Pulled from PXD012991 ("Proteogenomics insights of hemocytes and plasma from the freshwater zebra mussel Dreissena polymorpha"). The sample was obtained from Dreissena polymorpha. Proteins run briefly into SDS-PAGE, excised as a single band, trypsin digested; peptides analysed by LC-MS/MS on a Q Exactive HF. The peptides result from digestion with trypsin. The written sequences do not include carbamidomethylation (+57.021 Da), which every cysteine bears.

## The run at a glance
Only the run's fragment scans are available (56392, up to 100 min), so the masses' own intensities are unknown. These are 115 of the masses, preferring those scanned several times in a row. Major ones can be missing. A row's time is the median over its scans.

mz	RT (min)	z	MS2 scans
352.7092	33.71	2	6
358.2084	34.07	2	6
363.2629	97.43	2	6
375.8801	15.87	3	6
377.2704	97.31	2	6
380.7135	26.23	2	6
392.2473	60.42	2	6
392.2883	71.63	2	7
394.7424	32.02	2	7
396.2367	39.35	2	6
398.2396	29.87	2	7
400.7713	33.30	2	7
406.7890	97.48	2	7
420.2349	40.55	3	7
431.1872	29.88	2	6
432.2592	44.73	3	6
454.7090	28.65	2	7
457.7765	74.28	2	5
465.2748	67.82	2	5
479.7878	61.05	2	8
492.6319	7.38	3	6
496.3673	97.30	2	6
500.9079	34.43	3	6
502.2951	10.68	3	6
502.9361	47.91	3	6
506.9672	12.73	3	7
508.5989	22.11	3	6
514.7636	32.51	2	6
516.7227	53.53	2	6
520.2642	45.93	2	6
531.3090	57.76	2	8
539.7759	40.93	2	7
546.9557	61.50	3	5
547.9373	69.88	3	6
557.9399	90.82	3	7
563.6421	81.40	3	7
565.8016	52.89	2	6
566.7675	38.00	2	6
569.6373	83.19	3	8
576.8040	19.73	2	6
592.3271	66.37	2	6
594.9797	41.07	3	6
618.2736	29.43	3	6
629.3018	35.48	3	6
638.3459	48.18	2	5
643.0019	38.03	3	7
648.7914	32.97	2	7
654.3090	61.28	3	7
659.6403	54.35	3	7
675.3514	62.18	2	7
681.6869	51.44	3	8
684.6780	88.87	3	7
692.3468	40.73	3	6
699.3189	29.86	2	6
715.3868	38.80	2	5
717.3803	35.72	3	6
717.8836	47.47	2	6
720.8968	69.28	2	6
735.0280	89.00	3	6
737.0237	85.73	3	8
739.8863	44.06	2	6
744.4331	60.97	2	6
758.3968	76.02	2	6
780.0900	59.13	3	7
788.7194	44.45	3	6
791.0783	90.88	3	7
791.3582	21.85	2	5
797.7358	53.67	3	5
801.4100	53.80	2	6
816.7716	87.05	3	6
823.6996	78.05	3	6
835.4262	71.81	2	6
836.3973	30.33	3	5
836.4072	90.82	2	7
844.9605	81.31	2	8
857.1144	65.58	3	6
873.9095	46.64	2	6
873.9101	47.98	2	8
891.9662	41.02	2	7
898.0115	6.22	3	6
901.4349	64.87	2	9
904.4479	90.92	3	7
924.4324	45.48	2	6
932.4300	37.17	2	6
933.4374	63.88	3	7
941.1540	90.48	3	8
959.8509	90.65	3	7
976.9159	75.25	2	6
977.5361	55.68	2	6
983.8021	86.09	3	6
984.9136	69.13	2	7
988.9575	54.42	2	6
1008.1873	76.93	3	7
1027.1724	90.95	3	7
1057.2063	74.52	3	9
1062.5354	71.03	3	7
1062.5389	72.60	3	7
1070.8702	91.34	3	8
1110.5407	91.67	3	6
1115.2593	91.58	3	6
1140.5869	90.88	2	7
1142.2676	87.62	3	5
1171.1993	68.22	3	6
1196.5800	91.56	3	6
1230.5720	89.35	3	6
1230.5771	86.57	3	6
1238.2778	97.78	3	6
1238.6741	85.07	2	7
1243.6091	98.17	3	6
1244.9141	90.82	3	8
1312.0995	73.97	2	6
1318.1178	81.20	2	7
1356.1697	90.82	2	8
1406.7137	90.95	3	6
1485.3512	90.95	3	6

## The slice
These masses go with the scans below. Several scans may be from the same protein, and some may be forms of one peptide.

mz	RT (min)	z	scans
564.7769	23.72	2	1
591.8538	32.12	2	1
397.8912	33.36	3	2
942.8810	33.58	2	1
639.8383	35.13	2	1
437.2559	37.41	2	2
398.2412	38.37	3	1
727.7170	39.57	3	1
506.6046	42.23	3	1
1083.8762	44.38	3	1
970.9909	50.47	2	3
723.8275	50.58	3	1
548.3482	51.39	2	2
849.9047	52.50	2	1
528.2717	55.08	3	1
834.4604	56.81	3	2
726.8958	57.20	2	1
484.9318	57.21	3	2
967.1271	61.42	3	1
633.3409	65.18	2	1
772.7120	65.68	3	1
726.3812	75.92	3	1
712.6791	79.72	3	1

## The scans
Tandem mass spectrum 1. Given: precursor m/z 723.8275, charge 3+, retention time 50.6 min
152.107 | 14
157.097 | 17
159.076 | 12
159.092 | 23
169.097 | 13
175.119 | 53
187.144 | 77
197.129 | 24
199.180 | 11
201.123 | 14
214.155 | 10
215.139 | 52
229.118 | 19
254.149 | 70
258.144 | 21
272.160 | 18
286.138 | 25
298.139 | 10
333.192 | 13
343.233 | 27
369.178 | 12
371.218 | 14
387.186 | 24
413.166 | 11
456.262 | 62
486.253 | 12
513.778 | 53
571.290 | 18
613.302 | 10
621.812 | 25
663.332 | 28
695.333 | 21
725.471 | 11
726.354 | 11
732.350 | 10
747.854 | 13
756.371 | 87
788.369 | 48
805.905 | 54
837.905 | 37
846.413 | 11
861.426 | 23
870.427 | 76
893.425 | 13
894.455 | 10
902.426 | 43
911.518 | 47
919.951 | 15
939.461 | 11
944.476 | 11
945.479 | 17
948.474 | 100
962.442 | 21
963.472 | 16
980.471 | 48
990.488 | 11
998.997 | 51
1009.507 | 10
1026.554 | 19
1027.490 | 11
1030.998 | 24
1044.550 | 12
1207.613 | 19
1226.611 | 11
Annotated peaks: no assignments
Putative peptide: unidentified

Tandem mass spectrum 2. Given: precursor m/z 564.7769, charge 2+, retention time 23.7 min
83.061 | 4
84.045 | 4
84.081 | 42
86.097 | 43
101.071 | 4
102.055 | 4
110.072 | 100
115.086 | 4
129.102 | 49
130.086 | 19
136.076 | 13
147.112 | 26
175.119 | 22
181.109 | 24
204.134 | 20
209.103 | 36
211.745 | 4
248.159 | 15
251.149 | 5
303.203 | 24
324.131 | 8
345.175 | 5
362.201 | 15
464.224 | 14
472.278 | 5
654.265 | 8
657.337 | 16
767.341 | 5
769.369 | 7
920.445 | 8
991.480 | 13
Annotated peaks: Imm-K-17 = 84.081, Imm-L/I = 86.097, Imm-H = 110.072, y1-18 = 129.102, y1-17 = 130.086, y1 = 147.112, a2 = 181.109, b2 = 209.103, y2 = 248.159, b3 = 324.131, y3-17 = 345.175, y3 = 362.201, b6 = 654.265, b7 = 767.341, y8 = 920.445, y9 = 991.480
Putative peptide: HADLCGINTK
Probability: 99%
Could also be: none
Source protein: SH3 domain-containing protein (DPMN_069327, A0A9D4BUW3)

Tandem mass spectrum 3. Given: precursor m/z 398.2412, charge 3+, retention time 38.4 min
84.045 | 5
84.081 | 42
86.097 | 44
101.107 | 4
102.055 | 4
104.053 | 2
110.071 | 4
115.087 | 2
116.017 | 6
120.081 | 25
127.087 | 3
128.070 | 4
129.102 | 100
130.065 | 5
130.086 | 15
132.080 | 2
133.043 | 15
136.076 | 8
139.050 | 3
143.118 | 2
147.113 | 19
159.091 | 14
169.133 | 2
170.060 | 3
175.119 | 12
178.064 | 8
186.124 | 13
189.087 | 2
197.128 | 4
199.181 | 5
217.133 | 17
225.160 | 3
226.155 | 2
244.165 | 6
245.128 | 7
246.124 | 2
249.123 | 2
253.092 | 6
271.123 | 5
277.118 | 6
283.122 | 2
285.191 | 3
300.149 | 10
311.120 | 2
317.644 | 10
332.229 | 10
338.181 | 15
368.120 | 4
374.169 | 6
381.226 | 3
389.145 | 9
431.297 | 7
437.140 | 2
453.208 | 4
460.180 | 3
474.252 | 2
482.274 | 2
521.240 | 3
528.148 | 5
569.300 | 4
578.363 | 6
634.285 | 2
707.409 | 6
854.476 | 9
Annotated peaks: Imm-E-18 = 84.045, Imm-K-17 = 84.081, Imm-L/I = 86.097, Imm-K = 101.107, Imm-E = 102.055, Imm-F = 120.081, y1-18 = 129.102, y1-17 = 130.086, y1 = 147.113, b2-17 = 225.160, internal VGK = 285.191, y3 = 332.229, internal PFE = 374.169, y4 = 431.297, internal PFEF = 521.240, y5 = 578.363, y6 = 707.409, y7 = 854.476
Putative peptide: LKPFEFVGKK
Probability: 99%
Could also be: none
Source protein: Catalase (DPMN_042143, A0A9D4HWP6)

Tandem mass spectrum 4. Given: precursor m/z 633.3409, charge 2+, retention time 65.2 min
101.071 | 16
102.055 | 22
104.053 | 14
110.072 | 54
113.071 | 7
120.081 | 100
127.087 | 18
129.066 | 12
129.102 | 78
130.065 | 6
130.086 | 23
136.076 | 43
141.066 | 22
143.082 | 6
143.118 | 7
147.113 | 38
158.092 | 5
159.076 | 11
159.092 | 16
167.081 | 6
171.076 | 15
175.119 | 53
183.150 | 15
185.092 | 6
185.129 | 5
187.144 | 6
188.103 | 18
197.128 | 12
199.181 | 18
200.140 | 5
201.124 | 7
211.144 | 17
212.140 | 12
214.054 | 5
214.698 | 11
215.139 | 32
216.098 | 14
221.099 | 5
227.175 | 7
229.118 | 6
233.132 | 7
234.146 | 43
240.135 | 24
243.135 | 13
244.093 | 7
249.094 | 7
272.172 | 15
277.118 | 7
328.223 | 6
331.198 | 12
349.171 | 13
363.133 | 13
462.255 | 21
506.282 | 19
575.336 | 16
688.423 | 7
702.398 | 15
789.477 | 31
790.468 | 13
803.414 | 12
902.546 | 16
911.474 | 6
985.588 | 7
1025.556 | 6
Annotated peaks: Imm-M = 104.053, y1-18 = 129.102, y1-17 = 130.086, y1 = 147.113, a2 = 188.103, b2 = 216.098, y2 = 234.146, internal ITL = 328.223, y3 = 349.171, b3 = 363.133, y4 = 462.255, y5 = 575.336, y6 = 688.423, y7 = 789.477, y8 = 902.546, y9-64 = 985.588
Putative peptide: NTM[+15.9949]ITLLLDSK via the M+1 peak
Probability: 90%
Could also be: none
Source protein: Ankyrin (DPMN_032706, A0A9D4RKC4)

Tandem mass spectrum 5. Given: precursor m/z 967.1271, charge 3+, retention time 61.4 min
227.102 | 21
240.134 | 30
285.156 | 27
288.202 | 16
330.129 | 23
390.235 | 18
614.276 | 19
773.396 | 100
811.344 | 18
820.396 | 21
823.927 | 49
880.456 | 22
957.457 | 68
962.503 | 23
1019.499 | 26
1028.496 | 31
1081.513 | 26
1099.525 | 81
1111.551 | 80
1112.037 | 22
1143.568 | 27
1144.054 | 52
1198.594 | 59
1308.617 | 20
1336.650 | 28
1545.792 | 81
Annotated peaks: b3 = 285.156, internal VDD = 330.129, y4 = 390.235, b6 = 614.276, y15(2+) = 773.396, y8 = 820.396, y16(2+) = 823.927, y17(2+) = 880.456, y9 = 957.457, y19(2+) = 1019.499, y10 = 1028.496, y11-18 = 1081.513, y11 = 1099.525, y21-64(2+) = 1111.551, y21(2+) = 1143.568, y12 = 1198.594, y15 = 1545.792
Putative peptide: ANVDDVTM[+15.9949]DYLTPLHVAAHCGNVATAK
Probability: 90%
Could also be: none
Source protein: Ankyrin (DPMN_032706, A0A9D4RKC4)

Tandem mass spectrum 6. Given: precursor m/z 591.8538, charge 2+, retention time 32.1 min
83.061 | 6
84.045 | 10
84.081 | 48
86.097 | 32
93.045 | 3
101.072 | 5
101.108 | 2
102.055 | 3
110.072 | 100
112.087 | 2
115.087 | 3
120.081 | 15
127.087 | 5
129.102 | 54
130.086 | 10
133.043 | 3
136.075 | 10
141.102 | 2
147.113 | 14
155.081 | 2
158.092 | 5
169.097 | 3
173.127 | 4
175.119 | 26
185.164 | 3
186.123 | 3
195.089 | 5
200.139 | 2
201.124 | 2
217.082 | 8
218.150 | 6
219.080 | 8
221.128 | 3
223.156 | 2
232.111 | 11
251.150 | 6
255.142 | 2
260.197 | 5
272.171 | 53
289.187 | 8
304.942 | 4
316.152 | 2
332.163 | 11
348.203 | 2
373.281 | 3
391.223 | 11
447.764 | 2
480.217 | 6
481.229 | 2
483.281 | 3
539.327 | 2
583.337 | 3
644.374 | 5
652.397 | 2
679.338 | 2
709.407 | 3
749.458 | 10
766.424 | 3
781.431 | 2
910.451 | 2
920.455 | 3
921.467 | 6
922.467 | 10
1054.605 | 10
Annotated peaks: Imm-K-17 = 84.081, Imm-L/I = 86.097, a1 = 101.108, Imm-H = 110.072, Imm-F = 120.081, y1-18 = 129.102, y1-17 = 130.086, y1 = 147.113, b2-17 = 169.097, b2 = 186.123, y2-18 = 200.139, y2-17 = 201.124, y2 = 218.150, internal LH-28 = 223.156, internal LH = 251.150, y3 = 289.187, internal PLH = 348.203, b7(2+) = 391.223, b8(2+) = 447.764, b9(2+) = 483.281, y5 = 539.327, p-17(2+) = 583.337, b6 = 644.374, y7 = 749.458, b7 = 781.431, y10 = 1054.605
Putative peptide: KGFTPLHIAAK
Probability: 99%
Could also be: none
Source protein: Ankyrin (DPMN_032706, A0A9D4RKC4)

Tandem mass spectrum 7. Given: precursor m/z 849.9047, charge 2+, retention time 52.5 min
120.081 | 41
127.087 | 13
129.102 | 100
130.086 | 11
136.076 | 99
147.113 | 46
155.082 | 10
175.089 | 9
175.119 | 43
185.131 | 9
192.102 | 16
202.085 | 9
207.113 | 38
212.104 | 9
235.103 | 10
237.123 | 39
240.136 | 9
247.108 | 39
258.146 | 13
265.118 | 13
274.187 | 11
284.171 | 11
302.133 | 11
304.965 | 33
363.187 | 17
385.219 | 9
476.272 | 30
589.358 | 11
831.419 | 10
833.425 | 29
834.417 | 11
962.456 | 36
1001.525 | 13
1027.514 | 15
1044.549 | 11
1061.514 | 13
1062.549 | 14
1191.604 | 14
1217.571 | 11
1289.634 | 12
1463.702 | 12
Annotated peaks: y1-18 = 129.102, y1-17 = 130.086, Imm-Y = 136.076, y1 = 147.113, a2 = 207.113, b2 = 235.103, y2 = 284.171, y3 = 385.219, y7 = 833.425, y8 = 962.456, y9 = 1061.514, y11 = 1289.634, y13 = 1463.702
Putative peptide: AYSSDLVEGYDLTHK via the M+1 peak
Probability: 99%
Could also be: none
Source protein: Ankyrin (DPMN_032706, A0A9D4RKC4)

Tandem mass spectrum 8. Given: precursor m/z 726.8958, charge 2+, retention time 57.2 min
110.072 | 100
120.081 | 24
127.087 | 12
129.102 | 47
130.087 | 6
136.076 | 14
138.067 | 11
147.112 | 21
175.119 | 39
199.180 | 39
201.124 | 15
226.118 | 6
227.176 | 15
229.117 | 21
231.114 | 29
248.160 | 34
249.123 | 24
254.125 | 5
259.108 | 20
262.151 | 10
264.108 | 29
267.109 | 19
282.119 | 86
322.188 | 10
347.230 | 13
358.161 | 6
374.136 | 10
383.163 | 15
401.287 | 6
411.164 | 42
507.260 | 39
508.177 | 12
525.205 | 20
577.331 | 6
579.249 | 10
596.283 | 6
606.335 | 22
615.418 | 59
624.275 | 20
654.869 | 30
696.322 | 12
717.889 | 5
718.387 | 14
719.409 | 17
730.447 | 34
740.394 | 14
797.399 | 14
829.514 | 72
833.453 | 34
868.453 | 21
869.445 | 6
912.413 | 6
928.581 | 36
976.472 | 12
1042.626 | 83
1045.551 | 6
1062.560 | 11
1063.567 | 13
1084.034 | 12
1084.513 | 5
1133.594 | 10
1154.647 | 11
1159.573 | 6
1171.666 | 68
Annotated peaks: Imm-H = 110.072, y1 = 175.119, internal LL-28 = 199.180, internal LL = 227.176, a3 = 254.125, b3-18 = 264.108, internal HE = 267.109, b3 = 282.119, y3 = 401.287, b4 = 411.164, b5-17 = 508.177, b5 = 525.205, y10-18(2+) = 577.331, a6 = 596.283, y5 = 615.418, b6 = 624.275, y11(2+) = 654.869, p-18(2+) = 717.889, p-17(2+) = 718.387, y6 = 730.447, y7 = 829.514, y8 = 928.581, y9 = 1042.626, y10-17 = 1154.647, y10 = 1171.666
Putative peptide: SGHENVVDTLLIR
Probability: 99%
Could also be: none
Source protein: Ankyrin (DPMN_032706, A0A9D4RKC4)

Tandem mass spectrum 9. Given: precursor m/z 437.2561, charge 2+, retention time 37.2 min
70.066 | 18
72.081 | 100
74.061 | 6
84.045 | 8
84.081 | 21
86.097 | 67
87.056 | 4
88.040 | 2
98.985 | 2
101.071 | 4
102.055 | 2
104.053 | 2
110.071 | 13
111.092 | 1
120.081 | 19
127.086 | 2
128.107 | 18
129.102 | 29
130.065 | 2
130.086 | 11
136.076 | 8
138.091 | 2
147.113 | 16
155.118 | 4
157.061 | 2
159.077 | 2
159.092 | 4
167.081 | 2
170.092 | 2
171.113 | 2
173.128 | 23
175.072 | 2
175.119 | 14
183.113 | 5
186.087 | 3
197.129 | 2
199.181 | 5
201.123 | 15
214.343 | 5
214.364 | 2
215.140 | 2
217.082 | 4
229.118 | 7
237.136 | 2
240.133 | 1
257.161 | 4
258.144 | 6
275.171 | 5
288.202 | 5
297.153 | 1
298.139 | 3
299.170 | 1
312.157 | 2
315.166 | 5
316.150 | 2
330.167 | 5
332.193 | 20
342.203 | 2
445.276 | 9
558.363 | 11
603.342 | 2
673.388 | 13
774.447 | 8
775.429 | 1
Annotated peaks: Imm-V = 72.081, Imm-T = 74.061, Imm-Q-17 = 84.045, Imm-K-17 = 84.081, Imm-L/I = 86.097, Imm-D = 88.040, Imm-Q = 101.071, y1-18 = 129.102, y1-17 = 130.086, y1 = 147.113, internal LG = 171.113, a2 = 173.128, b2-18 = 183.113, internal GQ = 186.087, b2 = 201.123, internal TD = 217.082, internal DL = 229.118, y2-18 = 257.161, y2-17 = 258.144, y2 = 275.171, b3-18 = 298.139, internal LGQ = 299.170, internal TDL-18 = 312.157, y3-17 = 315.166, b3 = 316.150, internal TDL = 330.167, y3 = 332.193, internal DLL = 342.203, y4 = 445.276, y5 = 558.363, y6 = 673.388
Putative peptide: VTDLLGQK
Probability: 99%
Could also be: none
Source protein: Apple domain-containing protein (DPMN_079642, A0A9D4BQ93)

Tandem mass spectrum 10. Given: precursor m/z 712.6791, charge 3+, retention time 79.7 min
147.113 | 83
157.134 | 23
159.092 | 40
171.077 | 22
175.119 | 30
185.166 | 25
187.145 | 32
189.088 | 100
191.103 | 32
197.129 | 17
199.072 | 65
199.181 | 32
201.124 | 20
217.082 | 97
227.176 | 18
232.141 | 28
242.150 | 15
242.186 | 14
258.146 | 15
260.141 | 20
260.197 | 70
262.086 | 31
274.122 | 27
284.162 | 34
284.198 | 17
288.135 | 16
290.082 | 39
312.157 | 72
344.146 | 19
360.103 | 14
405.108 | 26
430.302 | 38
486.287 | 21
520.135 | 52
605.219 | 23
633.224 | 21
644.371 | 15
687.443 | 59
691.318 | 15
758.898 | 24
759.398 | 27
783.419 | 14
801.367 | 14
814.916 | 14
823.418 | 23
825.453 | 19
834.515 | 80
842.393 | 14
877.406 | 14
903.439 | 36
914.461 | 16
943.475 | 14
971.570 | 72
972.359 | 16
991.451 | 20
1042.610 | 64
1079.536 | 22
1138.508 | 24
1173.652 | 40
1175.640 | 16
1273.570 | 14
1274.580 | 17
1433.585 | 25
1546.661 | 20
Annotated peaks: no assignments
Putative peptide: none found

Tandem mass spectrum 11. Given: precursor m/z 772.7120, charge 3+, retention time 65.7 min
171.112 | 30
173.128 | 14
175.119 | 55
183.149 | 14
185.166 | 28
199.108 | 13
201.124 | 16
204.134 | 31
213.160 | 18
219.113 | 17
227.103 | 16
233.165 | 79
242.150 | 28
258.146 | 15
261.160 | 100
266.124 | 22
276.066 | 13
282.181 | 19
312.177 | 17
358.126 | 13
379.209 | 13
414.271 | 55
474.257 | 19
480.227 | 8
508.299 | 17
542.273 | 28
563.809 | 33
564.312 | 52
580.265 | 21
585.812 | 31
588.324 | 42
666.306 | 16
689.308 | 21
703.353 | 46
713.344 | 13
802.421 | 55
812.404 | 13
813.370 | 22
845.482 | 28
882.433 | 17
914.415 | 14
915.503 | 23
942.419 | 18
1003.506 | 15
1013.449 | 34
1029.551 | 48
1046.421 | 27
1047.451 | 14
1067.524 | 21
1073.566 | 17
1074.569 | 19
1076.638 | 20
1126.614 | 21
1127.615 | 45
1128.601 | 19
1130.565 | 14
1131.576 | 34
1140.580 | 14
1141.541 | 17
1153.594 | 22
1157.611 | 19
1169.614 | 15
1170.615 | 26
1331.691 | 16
Annotated peaks: y1 = 175.119, b2 = 266.124, y2 = 312.177, b3 = 379.209, b4 = 542.273, b9(2+) = 580.265, y4 = 588.324, b5 = 689.308, y5 = 703.353, y6 = 802.421, y7 = 915.503, y8 = 1029.551, y9-17 = 1140.580, y9 = 1157.611
Putative peptide: HQLYM[+15.9949]QDNLQNLVDYIHR
Probability: 99%
Could also be: none
Source protein: Failed axon connections homolog (DPMN_092377, A0A9D4L3I6)
Likely interfering peptide: DCEQAEFWMSSR, 2+, precursor 773.31. Ions: b2 = 276.066, y4 = 480.227, y5 = 666.306, y6 = 813.370, y7 = 942.419, y8 = 1013.449

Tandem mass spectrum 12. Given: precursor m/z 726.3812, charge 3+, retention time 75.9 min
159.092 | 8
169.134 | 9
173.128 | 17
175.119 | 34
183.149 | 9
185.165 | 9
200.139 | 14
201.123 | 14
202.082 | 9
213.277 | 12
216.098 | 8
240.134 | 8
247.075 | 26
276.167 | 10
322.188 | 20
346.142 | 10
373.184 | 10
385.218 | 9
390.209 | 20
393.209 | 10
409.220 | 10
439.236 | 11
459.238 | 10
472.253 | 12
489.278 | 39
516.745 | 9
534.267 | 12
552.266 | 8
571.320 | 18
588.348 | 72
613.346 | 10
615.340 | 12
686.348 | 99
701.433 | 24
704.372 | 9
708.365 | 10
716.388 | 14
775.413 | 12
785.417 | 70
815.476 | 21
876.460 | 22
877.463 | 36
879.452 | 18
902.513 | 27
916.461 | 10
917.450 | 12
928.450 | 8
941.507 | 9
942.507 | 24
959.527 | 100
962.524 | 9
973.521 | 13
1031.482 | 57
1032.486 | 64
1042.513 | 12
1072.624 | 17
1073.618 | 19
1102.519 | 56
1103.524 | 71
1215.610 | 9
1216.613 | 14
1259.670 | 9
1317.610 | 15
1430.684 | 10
Annotated peaks: no assignments
Putative peptide: unassigned

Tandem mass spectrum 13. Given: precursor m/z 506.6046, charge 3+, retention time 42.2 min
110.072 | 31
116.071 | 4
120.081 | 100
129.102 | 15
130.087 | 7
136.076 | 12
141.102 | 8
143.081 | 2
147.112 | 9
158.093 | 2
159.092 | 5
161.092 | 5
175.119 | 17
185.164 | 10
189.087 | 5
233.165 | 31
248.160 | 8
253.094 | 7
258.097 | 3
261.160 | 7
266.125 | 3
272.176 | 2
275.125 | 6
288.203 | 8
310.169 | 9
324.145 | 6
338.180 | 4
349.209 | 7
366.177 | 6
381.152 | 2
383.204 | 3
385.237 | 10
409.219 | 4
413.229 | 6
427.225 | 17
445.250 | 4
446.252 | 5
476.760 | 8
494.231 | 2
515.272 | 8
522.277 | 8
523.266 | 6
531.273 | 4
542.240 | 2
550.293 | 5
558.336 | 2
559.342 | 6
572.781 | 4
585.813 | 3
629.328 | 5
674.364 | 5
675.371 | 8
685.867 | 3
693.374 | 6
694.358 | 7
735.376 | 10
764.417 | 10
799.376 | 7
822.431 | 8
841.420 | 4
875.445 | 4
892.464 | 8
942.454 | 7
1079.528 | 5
Annotated peaks: Imm-H = 110.072, y2-17(2+) = 116.071, Imm-F = 120.081, y1-18 = 129.102, y1-17 = 130.087, y1 = 147.112, a2 = 233.165, y2 = 248.160, internal DH = 253.094, b2 = 261.160, internal HQ = 266.125, y3 = 349.209, internal LDH = 366.177, internal DHQ = 381.152, y10(2+) = 515.272, y11(2+) = 572.781, y12(2+) = 629.328, y7-18 = 675.371, y13(2+) = 685.867, y7 = 693.374, y8 = 764.417, y9-17 = 875.445, y9 = 892.464
Putative peptide: FLLDHQASVSATTK
Probability: 99%
Could also be: none
Source protein: Ankyrin (DPMN_032706, A0A9D4RKC4)

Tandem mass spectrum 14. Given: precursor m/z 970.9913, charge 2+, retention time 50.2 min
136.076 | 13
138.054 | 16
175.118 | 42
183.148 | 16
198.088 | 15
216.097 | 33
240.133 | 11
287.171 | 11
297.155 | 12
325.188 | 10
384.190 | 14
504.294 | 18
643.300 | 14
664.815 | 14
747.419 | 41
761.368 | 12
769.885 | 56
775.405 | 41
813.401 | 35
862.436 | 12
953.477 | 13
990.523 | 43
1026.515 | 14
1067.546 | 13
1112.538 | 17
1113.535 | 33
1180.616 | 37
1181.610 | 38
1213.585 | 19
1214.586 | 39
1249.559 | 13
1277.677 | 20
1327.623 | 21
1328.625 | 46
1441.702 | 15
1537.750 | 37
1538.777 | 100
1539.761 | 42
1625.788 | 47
Annotated peaks: Imm-Y = 136.076, y1 = 175.118, b3-18 = 198.088, b3 = 216.097, b4-18 = 297.155, b5-18 = 384.190, y4 = 504.294, y11(2+) = 664.815, y6 = 747.419, y13-17(2+) = 761.368, y13(2+) = 769.885, y14(2+) = 813.401, y7 = 862.436, y9 = 1112.538, y9+i = 1113.535, y10 = 1213.585, y10+i = 1214.586, y11 = 1328.625, y12 = 1441.702, y13 = 1538.777, y14 = 1625.788
Putative peptide: AGSVSPLN[+0.9840]TSYDKDVVMR via the M+1 peak
Probability: 55%
Could also be: AGSVSPLNTSYDKDVVMR via the M+2 peak [35%]
The 1 Da shift has two readings: isotope or deamidation.
Source protein: Ankyrin (DPMN_032706, A0A9D4RKC4)

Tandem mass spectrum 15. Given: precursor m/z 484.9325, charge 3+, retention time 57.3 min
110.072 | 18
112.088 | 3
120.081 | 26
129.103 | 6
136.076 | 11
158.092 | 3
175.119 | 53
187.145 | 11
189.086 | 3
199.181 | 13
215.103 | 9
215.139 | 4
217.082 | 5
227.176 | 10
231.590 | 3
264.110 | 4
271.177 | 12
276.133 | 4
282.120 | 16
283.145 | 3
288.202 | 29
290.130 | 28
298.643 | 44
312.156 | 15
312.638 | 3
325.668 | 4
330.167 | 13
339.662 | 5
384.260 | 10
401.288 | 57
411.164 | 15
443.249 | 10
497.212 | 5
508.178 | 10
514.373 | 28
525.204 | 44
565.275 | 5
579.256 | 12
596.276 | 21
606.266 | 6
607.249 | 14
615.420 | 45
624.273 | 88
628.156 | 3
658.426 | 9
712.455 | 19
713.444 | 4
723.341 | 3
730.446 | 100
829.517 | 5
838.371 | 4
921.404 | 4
The same neutral mass as scan 8, in a different charge state and at about the same time. Recurring here: scan 8's b4, b5, b6, y1, y3, y5, y6 and y7.
Annotated peaks: Imm-H = 110.072, Imm-R-17 = 112.088, y1-17 = 158.092, y1 = 175.119, internal TL-28 = 187.145, internal DT-28 = 189.086, internal LL-28 = 199.181, internal VD = 215.103, internal TL = 215.139, internal DT = 217.082, internal LL = 227.176, b3-18 = 264.110, y2-17 = 271.177, b3 = 282.120, y2 = 288.202, internal DTL-18 = 312.156, b6(2+) = 312.638, internal DTL = 330.167, y3-17 = 384.260, y3 = 401.288, b4 = 411.164, internal DTLL = 443.249, a5 = 497.212, b5-17 = 508.178, y4 = 514.373, b5 = 525.204, a6 = 596.276, b6-18 = 606.266, b6-17 = 607.249, y5 = 615.420, b6 = 624.273, b7 = 723.341, y6 = 730.446, y7 = 829.517, b8 = 838.371, b9-18 = 921.404
Putative peptide: SGHENVVDTLLIR
Probability: 99%
Could also be: none
Source protein: Ankyrin (DPMN_032706, A0A9D4RKC4)

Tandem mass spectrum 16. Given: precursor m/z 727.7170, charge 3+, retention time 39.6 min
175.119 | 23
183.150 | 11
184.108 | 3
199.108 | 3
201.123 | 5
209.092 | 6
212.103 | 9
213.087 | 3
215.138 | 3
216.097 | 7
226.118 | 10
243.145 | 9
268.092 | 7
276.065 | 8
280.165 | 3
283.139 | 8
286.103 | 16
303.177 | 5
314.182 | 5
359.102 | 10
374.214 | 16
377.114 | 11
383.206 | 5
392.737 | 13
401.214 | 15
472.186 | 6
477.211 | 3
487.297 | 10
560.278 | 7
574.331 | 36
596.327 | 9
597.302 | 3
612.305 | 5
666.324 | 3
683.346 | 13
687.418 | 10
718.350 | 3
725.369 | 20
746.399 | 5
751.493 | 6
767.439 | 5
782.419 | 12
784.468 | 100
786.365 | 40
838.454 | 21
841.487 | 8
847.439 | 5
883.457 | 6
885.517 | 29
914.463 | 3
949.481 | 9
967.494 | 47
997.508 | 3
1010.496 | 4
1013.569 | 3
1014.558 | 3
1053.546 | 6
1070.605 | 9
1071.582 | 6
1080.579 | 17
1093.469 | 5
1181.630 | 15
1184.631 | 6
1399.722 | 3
Annotated peaks: y1 = 175.119, internal PN-28 = 184.108, internal TP = 199.108, internal VT = 201.123, internal PN = 212.103, internal TN = 216.097, b2-17 = 226.118, b2 = 243.145, internal PNA = 283.139, y2 = 303.177, b3 = 314.182, y3 = 374.214, b4-18 = 383.206, y7(2+) = 392.737, b4 = 401.214, y4 = 487.297, y5 = 574.331, internal PNAVTN = 597.302, b6 = 612.305, b7-17 = 666.324, b7 = 683.346, y6 = 687.418, y7-17 = 767.439, b8 = 782.419, y7 = 784.468, b9 = 883.457, y8 = 885.517, b10 = 997.508, y9 = 1013.569, y10 = 1070.605, y11 = 1184.631, y13 = 1399.722
Putative peptide: NKASPNAVTNNGQTPLSIAQR
Probability: 99%
Could also be: none
Source protein: Ankyrin (DPMN_032706, A0A9D4RKC4)

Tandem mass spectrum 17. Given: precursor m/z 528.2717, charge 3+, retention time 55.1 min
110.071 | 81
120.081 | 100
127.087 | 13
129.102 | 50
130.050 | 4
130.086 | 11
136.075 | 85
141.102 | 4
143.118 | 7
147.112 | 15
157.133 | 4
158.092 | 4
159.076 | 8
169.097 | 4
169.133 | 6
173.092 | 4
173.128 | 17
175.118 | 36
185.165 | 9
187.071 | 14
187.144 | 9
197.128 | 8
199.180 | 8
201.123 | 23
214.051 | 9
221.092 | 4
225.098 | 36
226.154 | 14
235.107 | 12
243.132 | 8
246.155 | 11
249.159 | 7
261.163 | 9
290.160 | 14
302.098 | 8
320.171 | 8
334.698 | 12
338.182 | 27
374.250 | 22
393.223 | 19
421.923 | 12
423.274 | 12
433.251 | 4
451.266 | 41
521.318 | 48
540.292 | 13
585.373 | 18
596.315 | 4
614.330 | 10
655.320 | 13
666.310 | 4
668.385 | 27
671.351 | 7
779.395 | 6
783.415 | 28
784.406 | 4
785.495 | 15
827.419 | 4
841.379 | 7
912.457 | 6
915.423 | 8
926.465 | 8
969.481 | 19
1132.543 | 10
Annotated peaks: Imm-H = 110.071, Imm-F = 120.081, y1-18 = 129.102, y1-17 = 130.086, Imm-Y = 136.075, y1 = 147.112, internal GE-28 = 159.076, internal SL-28 = 173.128, internal GE = 187.071, internal SL = 201.123, internal YG = 221.092, b2 = 225.098, y4(2+) = 261.163, internal GED = 302.098, b3-18 = 320.171, y5(2+) = 334.698, b3 = 338.182, y3 = 374.250, a4 = 423.274, b4-18 = 433.251, b4 = 451.266, y4 = 521.318, b5-18 = 596.315, b5 = 614.330, y5 = 668.385, b6 = 671.351, y6 = 783.415, y7 = 912.457, b8 = 915.423, y8 = 969.481, y9 = 1132.543
Putative peptide: HSLLYGEDFFARK
Probability: 99%
Could also be: none
Source protein: Ankyrin (DPMN_032706, A0A9D4RKC4)

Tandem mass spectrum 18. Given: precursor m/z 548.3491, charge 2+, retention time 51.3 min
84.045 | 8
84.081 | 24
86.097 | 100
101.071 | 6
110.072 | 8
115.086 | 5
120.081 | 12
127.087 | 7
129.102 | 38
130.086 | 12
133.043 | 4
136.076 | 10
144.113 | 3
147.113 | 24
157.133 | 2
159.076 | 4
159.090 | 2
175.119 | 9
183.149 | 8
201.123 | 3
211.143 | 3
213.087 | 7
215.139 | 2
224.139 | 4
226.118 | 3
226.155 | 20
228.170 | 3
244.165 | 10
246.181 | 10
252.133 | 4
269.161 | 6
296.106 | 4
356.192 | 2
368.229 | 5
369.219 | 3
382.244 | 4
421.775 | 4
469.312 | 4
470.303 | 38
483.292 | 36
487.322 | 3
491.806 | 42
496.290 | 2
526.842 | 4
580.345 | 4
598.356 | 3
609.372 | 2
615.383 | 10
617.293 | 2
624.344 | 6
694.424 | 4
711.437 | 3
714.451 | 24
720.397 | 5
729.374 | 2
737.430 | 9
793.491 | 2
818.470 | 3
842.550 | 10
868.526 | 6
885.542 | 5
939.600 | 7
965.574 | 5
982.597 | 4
Annotated peaks: no assignments
Putative peptide: no peptide assigned

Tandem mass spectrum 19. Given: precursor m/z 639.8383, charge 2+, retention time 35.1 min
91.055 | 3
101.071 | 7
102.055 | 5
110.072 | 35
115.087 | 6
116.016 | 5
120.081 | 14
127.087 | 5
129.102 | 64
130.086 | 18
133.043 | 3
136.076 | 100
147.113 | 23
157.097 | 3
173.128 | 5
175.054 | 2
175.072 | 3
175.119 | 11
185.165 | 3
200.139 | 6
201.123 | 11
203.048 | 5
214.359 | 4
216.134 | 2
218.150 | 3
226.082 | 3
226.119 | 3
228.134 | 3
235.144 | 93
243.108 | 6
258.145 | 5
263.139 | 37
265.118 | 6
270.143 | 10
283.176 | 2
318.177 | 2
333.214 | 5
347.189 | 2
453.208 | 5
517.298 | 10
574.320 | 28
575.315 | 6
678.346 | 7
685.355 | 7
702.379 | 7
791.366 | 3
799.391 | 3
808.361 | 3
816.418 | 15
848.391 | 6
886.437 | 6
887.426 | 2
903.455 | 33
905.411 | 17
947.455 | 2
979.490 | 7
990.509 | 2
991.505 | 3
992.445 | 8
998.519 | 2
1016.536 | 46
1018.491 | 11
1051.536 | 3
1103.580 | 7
Annotated peaks: Imm-Q = 101.071, y1-18 = 129.102, y1-17 = 130.086, Imm-Y = 136.076, y1 = 147.113, internal LS-28 = 173.128, internal SS = 175.072, internal LS = 201.123, a2 = 235.144, internal NQ = 243.108, b2 = 263.139, y3 = 333.214, y5 = 517.298, y6 = 574.320, y7-17 = 685.355, y7 = 702.379, y8-17 = 799.391, y8 = 816.418, y9 = 903.455, y10-18 = 998.519, y10 = 1016.536
Putative peptide: YVLSNQGPSSVK
Probability: 99%
Could also be: none
Source protein: Integrin alpha-2 domain-containing protein (DPMN_194591, A0A9D3Y583)

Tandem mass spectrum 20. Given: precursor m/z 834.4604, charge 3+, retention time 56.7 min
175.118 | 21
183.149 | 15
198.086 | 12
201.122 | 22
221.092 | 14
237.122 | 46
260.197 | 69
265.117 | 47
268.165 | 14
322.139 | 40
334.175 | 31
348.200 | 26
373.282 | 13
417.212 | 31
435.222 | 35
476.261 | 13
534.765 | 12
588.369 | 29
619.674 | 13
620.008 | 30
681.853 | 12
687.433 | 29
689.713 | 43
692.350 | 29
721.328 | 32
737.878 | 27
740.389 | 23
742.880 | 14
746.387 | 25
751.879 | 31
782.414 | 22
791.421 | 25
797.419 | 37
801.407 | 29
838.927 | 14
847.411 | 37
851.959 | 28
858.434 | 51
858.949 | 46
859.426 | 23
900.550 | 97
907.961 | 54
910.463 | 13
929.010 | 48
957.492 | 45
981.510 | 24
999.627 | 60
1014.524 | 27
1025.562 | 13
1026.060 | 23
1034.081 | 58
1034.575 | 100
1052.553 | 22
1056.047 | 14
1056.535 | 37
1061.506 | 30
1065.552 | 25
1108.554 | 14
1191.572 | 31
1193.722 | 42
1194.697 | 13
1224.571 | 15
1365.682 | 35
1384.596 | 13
Annotated peaks: internal GY = 221.092, internal YT-28 = 237.122, y2 = 260.197, internal YT = 265.117, internal GYT = 322.139, b3 = 334.175, internal PLH = 348.200, y3 = 373.282, b4-18 = 417.212, b4 = 435.222, internal PLHQ = 476.261, y5 = 588.369, y6 = 687.433, b14-18(2+) = 742.880, b14(2+) = 751.879, b7 = 782.414, b15(2+) = 801.407, y16-17(2+) = 851.959, b16(2+) = 858.434, y8 = 900.550, b17(2+) = 907.961, b8 = 910.463, y17(2+) = 929.010, b18(2+) = 957.492, b9 = 981.510, y9 = 999.627, b19(2+) = 1014.524, y19-17(2+) = 1025.562, y19-17(2+)+i = 1026.060, y19(2+) = 1034.081, y19(2+)+i = 1034.575, b10 = 1052.553, b20-18(2+) = 1056.047, b20-17(2+) = 1056.535, y11 = 1193.722, b13 = 1365.682
Putative peptide: LGYTPLHQAAQQGHVNVVNTLLK
Probability: 99%
Could also be: none
Source protein: Ankyrin (DPMN_032706, A0A9D4RKC4)

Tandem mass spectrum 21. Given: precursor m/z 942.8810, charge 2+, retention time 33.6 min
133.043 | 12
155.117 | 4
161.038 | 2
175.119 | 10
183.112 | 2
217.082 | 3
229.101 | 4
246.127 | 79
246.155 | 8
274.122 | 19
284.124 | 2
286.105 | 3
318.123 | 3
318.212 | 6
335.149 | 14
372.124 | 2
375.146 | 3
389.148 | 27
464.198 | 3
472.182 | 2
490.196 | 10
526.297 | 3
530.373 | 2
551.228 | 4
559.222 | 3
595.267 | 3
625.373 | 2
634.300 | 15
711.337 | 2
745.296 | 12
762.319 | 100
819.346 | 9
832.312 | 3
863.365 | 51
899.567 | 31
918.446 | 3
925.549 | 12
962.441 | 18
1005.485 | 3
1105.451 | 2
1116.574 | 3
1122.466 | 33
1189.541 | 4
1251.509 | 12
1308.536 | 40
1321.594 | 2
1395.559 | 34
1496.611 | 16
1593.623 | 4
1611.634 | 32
Annotated peaks: a1 = 133.043, y1 = 175.119, internal DT = 217.082, a2 = 246.127, b2 = 274.122, y2-17 = 318.123, y2 = 335.149, b3 = 389.148, y3 = 464.198, b4-18 = 472.182, b4 = 490.196, y4 = 551.228, b5-18 = 559.222, y6 = 762.319, y7 = 863.365, y8 = 962.441, y9 = 1122.466, y10 = 1251.509, y11 = 1308.536, y12 = 1395.559, y13 = 1496.611, y14-18 = 1593.623, y14 = 1611.634
Putative peptide: CIDTSGECVTPNSECR
Probability: 99%
Could also be: none
Source protein: Apple domain-containing protein (DPMN_079642, A0A9D4BQ93)

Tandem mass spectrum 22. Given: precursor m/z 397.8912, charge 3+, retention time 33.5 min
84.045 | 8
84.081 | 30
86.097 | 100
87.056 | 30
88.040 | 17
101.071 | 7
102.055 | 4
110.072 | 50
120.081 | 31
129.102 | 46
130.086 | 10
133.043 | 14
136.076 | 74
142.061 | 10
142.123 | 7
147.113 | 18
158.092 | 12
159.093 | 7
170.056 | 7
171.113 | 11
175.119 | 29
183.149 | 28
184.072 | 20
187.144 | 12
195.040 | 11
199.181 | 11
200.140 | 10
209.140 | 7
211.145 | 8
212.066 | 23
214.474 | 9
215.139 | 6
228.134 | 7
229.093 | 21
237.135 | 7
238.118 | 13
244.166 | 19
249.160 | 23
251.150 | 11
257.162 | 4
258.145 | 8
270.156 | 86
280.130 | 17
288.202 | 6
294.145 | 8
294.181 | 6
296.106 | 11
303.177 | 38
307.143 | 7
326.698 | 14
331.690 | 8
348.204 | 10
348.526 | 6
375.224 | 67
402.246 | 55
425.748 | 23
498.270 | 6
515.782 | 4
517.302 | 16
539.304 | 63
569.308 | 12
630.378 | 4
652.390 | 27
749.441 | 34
Annotated peaks: Imm-L/I = 86.097, a1 = 87.056, Imm-H = 110.072, y1-17 = 158.092, internal VA = 171.113, y1 = 175.119, internal PL-28 = 183.149, internal IT-28 = 187.144, internal NI-28 = 200.140, internal HV-28 = 209.140, internal PL = 211.145, b2-17 = 212.066, internal IT = 215.139, internal NI = 228.134, b2 = 229.093, internal HV = 237.135, internal LH = 251.150, y5(2+) = 270.156, y3 = 303.177, y6(2+) = 326.698, internal PLH = 348.204, y7(2+) = 375.224, y4 = 402.246, y8(2+) = 425.748, y5 = 539.304, y6 = 652.390, y7 = 749.441
Putative peptide: NNITPLHVAGR
Probability: 99%
Could also be: none
Source protein: Ankyrin (DPMN_032706, A0A9D4RKC4)

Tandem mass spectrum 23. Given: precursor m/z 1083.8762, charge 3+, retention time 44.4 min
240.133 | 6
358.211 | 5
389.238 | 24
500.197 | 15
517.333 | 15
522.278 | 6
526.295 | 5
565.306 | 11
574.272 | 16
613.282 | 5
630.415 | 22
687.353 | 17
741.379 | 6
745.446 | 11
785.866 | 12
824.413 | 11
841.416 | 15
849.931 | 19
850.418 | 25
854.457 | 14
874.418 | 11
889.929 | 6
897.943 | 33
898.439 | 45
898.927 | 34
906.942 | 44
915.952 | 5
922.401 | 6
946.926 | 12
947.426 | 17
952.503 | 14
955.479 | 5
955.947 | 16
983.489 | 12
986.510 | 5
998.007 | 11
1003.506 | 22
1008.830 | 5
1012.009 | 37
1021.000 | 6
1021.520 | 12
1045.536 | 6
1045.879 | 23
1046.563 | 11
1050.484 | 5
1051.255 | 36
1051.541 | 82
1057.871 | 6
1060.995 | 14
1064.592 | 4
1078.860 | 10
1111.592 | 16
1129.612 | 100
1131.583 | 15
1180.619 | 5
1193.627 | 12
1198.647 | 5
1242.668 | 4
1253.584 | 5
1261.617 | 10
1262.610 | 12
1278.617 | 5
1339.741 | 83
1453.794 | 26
Annotated peaks: no assignments
Putative peptide: unidentified

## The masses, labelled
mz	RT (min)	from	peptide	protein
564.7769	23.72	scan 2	HADLCGINTK	SH3 domain-containing protein (A0A9D4BUW3)
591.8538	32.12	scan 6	KGFTPLHIAAK	Ankyrin (A0A9D4RKC4)
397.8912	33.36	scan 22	NNITPLHVAGR	Ankyrin (A0A9D4RKC4)
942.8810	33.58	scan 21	CIDTSGECVTPNSECR	Apple domain-containing protein (A0A9D4BQ93)
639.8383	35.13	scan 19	YVLSNQGPSSVK	Integrin alpha-2 domain-containing protein (A0A9D3Y583)
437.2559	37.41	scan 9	VTDLLGQK	Apple domain-containing protein (A0A9D4BQ93)
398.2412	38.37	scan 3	LKPFEFVGKK	Catalase (A0A9D4HWP6)
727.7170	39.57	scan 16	NKASPNAVTNNGQTPLSIAQR	Ankyrin (A0A9D4RKC4)
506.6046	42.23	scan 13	FLLDHQASVSATTK	Ankyrin (A0A9D4RKC4)
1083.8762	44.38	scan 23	no label	-
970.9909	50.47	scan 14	AGSVSPLN[+0.9840]TSYDKDVVMR via the M+1 peak (uncertain)	Ankyrin (A0A9D4RKC4)
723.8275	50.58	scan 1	no label	-
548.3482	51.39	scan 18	no label	-
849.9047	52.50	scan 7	AYSSDLVEGYDLTHK via the M+1 peak	Ankyrin (A0A9D4RKC4)
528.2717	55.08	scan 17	HSLLYGEDFFARK	Ankyrin (A0A9D4RKC4)
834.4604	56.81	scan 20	LGYTPLHQAAQQGHVNVVNTLLK	Ankyrin (A0A9D4RKC4)
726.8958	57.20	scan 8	SGHENVVDTLLIR	Ankyrin (A0A9D4RKC4)
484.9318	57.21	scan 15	SGHENVVDTLLIR	Ankyrin (A0A9D4RKC4)
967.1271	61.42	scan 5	ANVDDVTM[+15.9949]DYLTPLHVAAHCGNVATAK	Ankyrin (A0A9D4RKC4)
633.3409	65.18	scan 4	NTM[+15.9949]ITLLLDSK via the M+1 peak	Ankyrin (A0A9D4RKC4)
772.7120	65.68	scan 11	HQLYM[+15.9949]QDNLQNLVDYIHR	Failed axon connections homolog (A0A9D4L3I6)
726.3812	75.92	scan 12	no label	-
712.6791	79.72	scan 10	no label	-

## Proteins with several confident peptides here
- Scans 4, 5, 6, 7, 8, 13, 14, 15, 16, 17, 20 and 22: 11 peptides of Ankyrin (DPMN_032706, A0A9D4RKC4). These scans cover residues 243-253, 257-267, 287-299, 334-360, 540-550, 734-791, 877-894, 997-1009 and 1038-1052 of its 1138 residues.
- Scans 9 and 21: 2 peptides of Apple domain-containing protein (DPMN_079642, A0A9D4BQ93). These scans cover residues 53-60 and 164-179 of its 286 residues.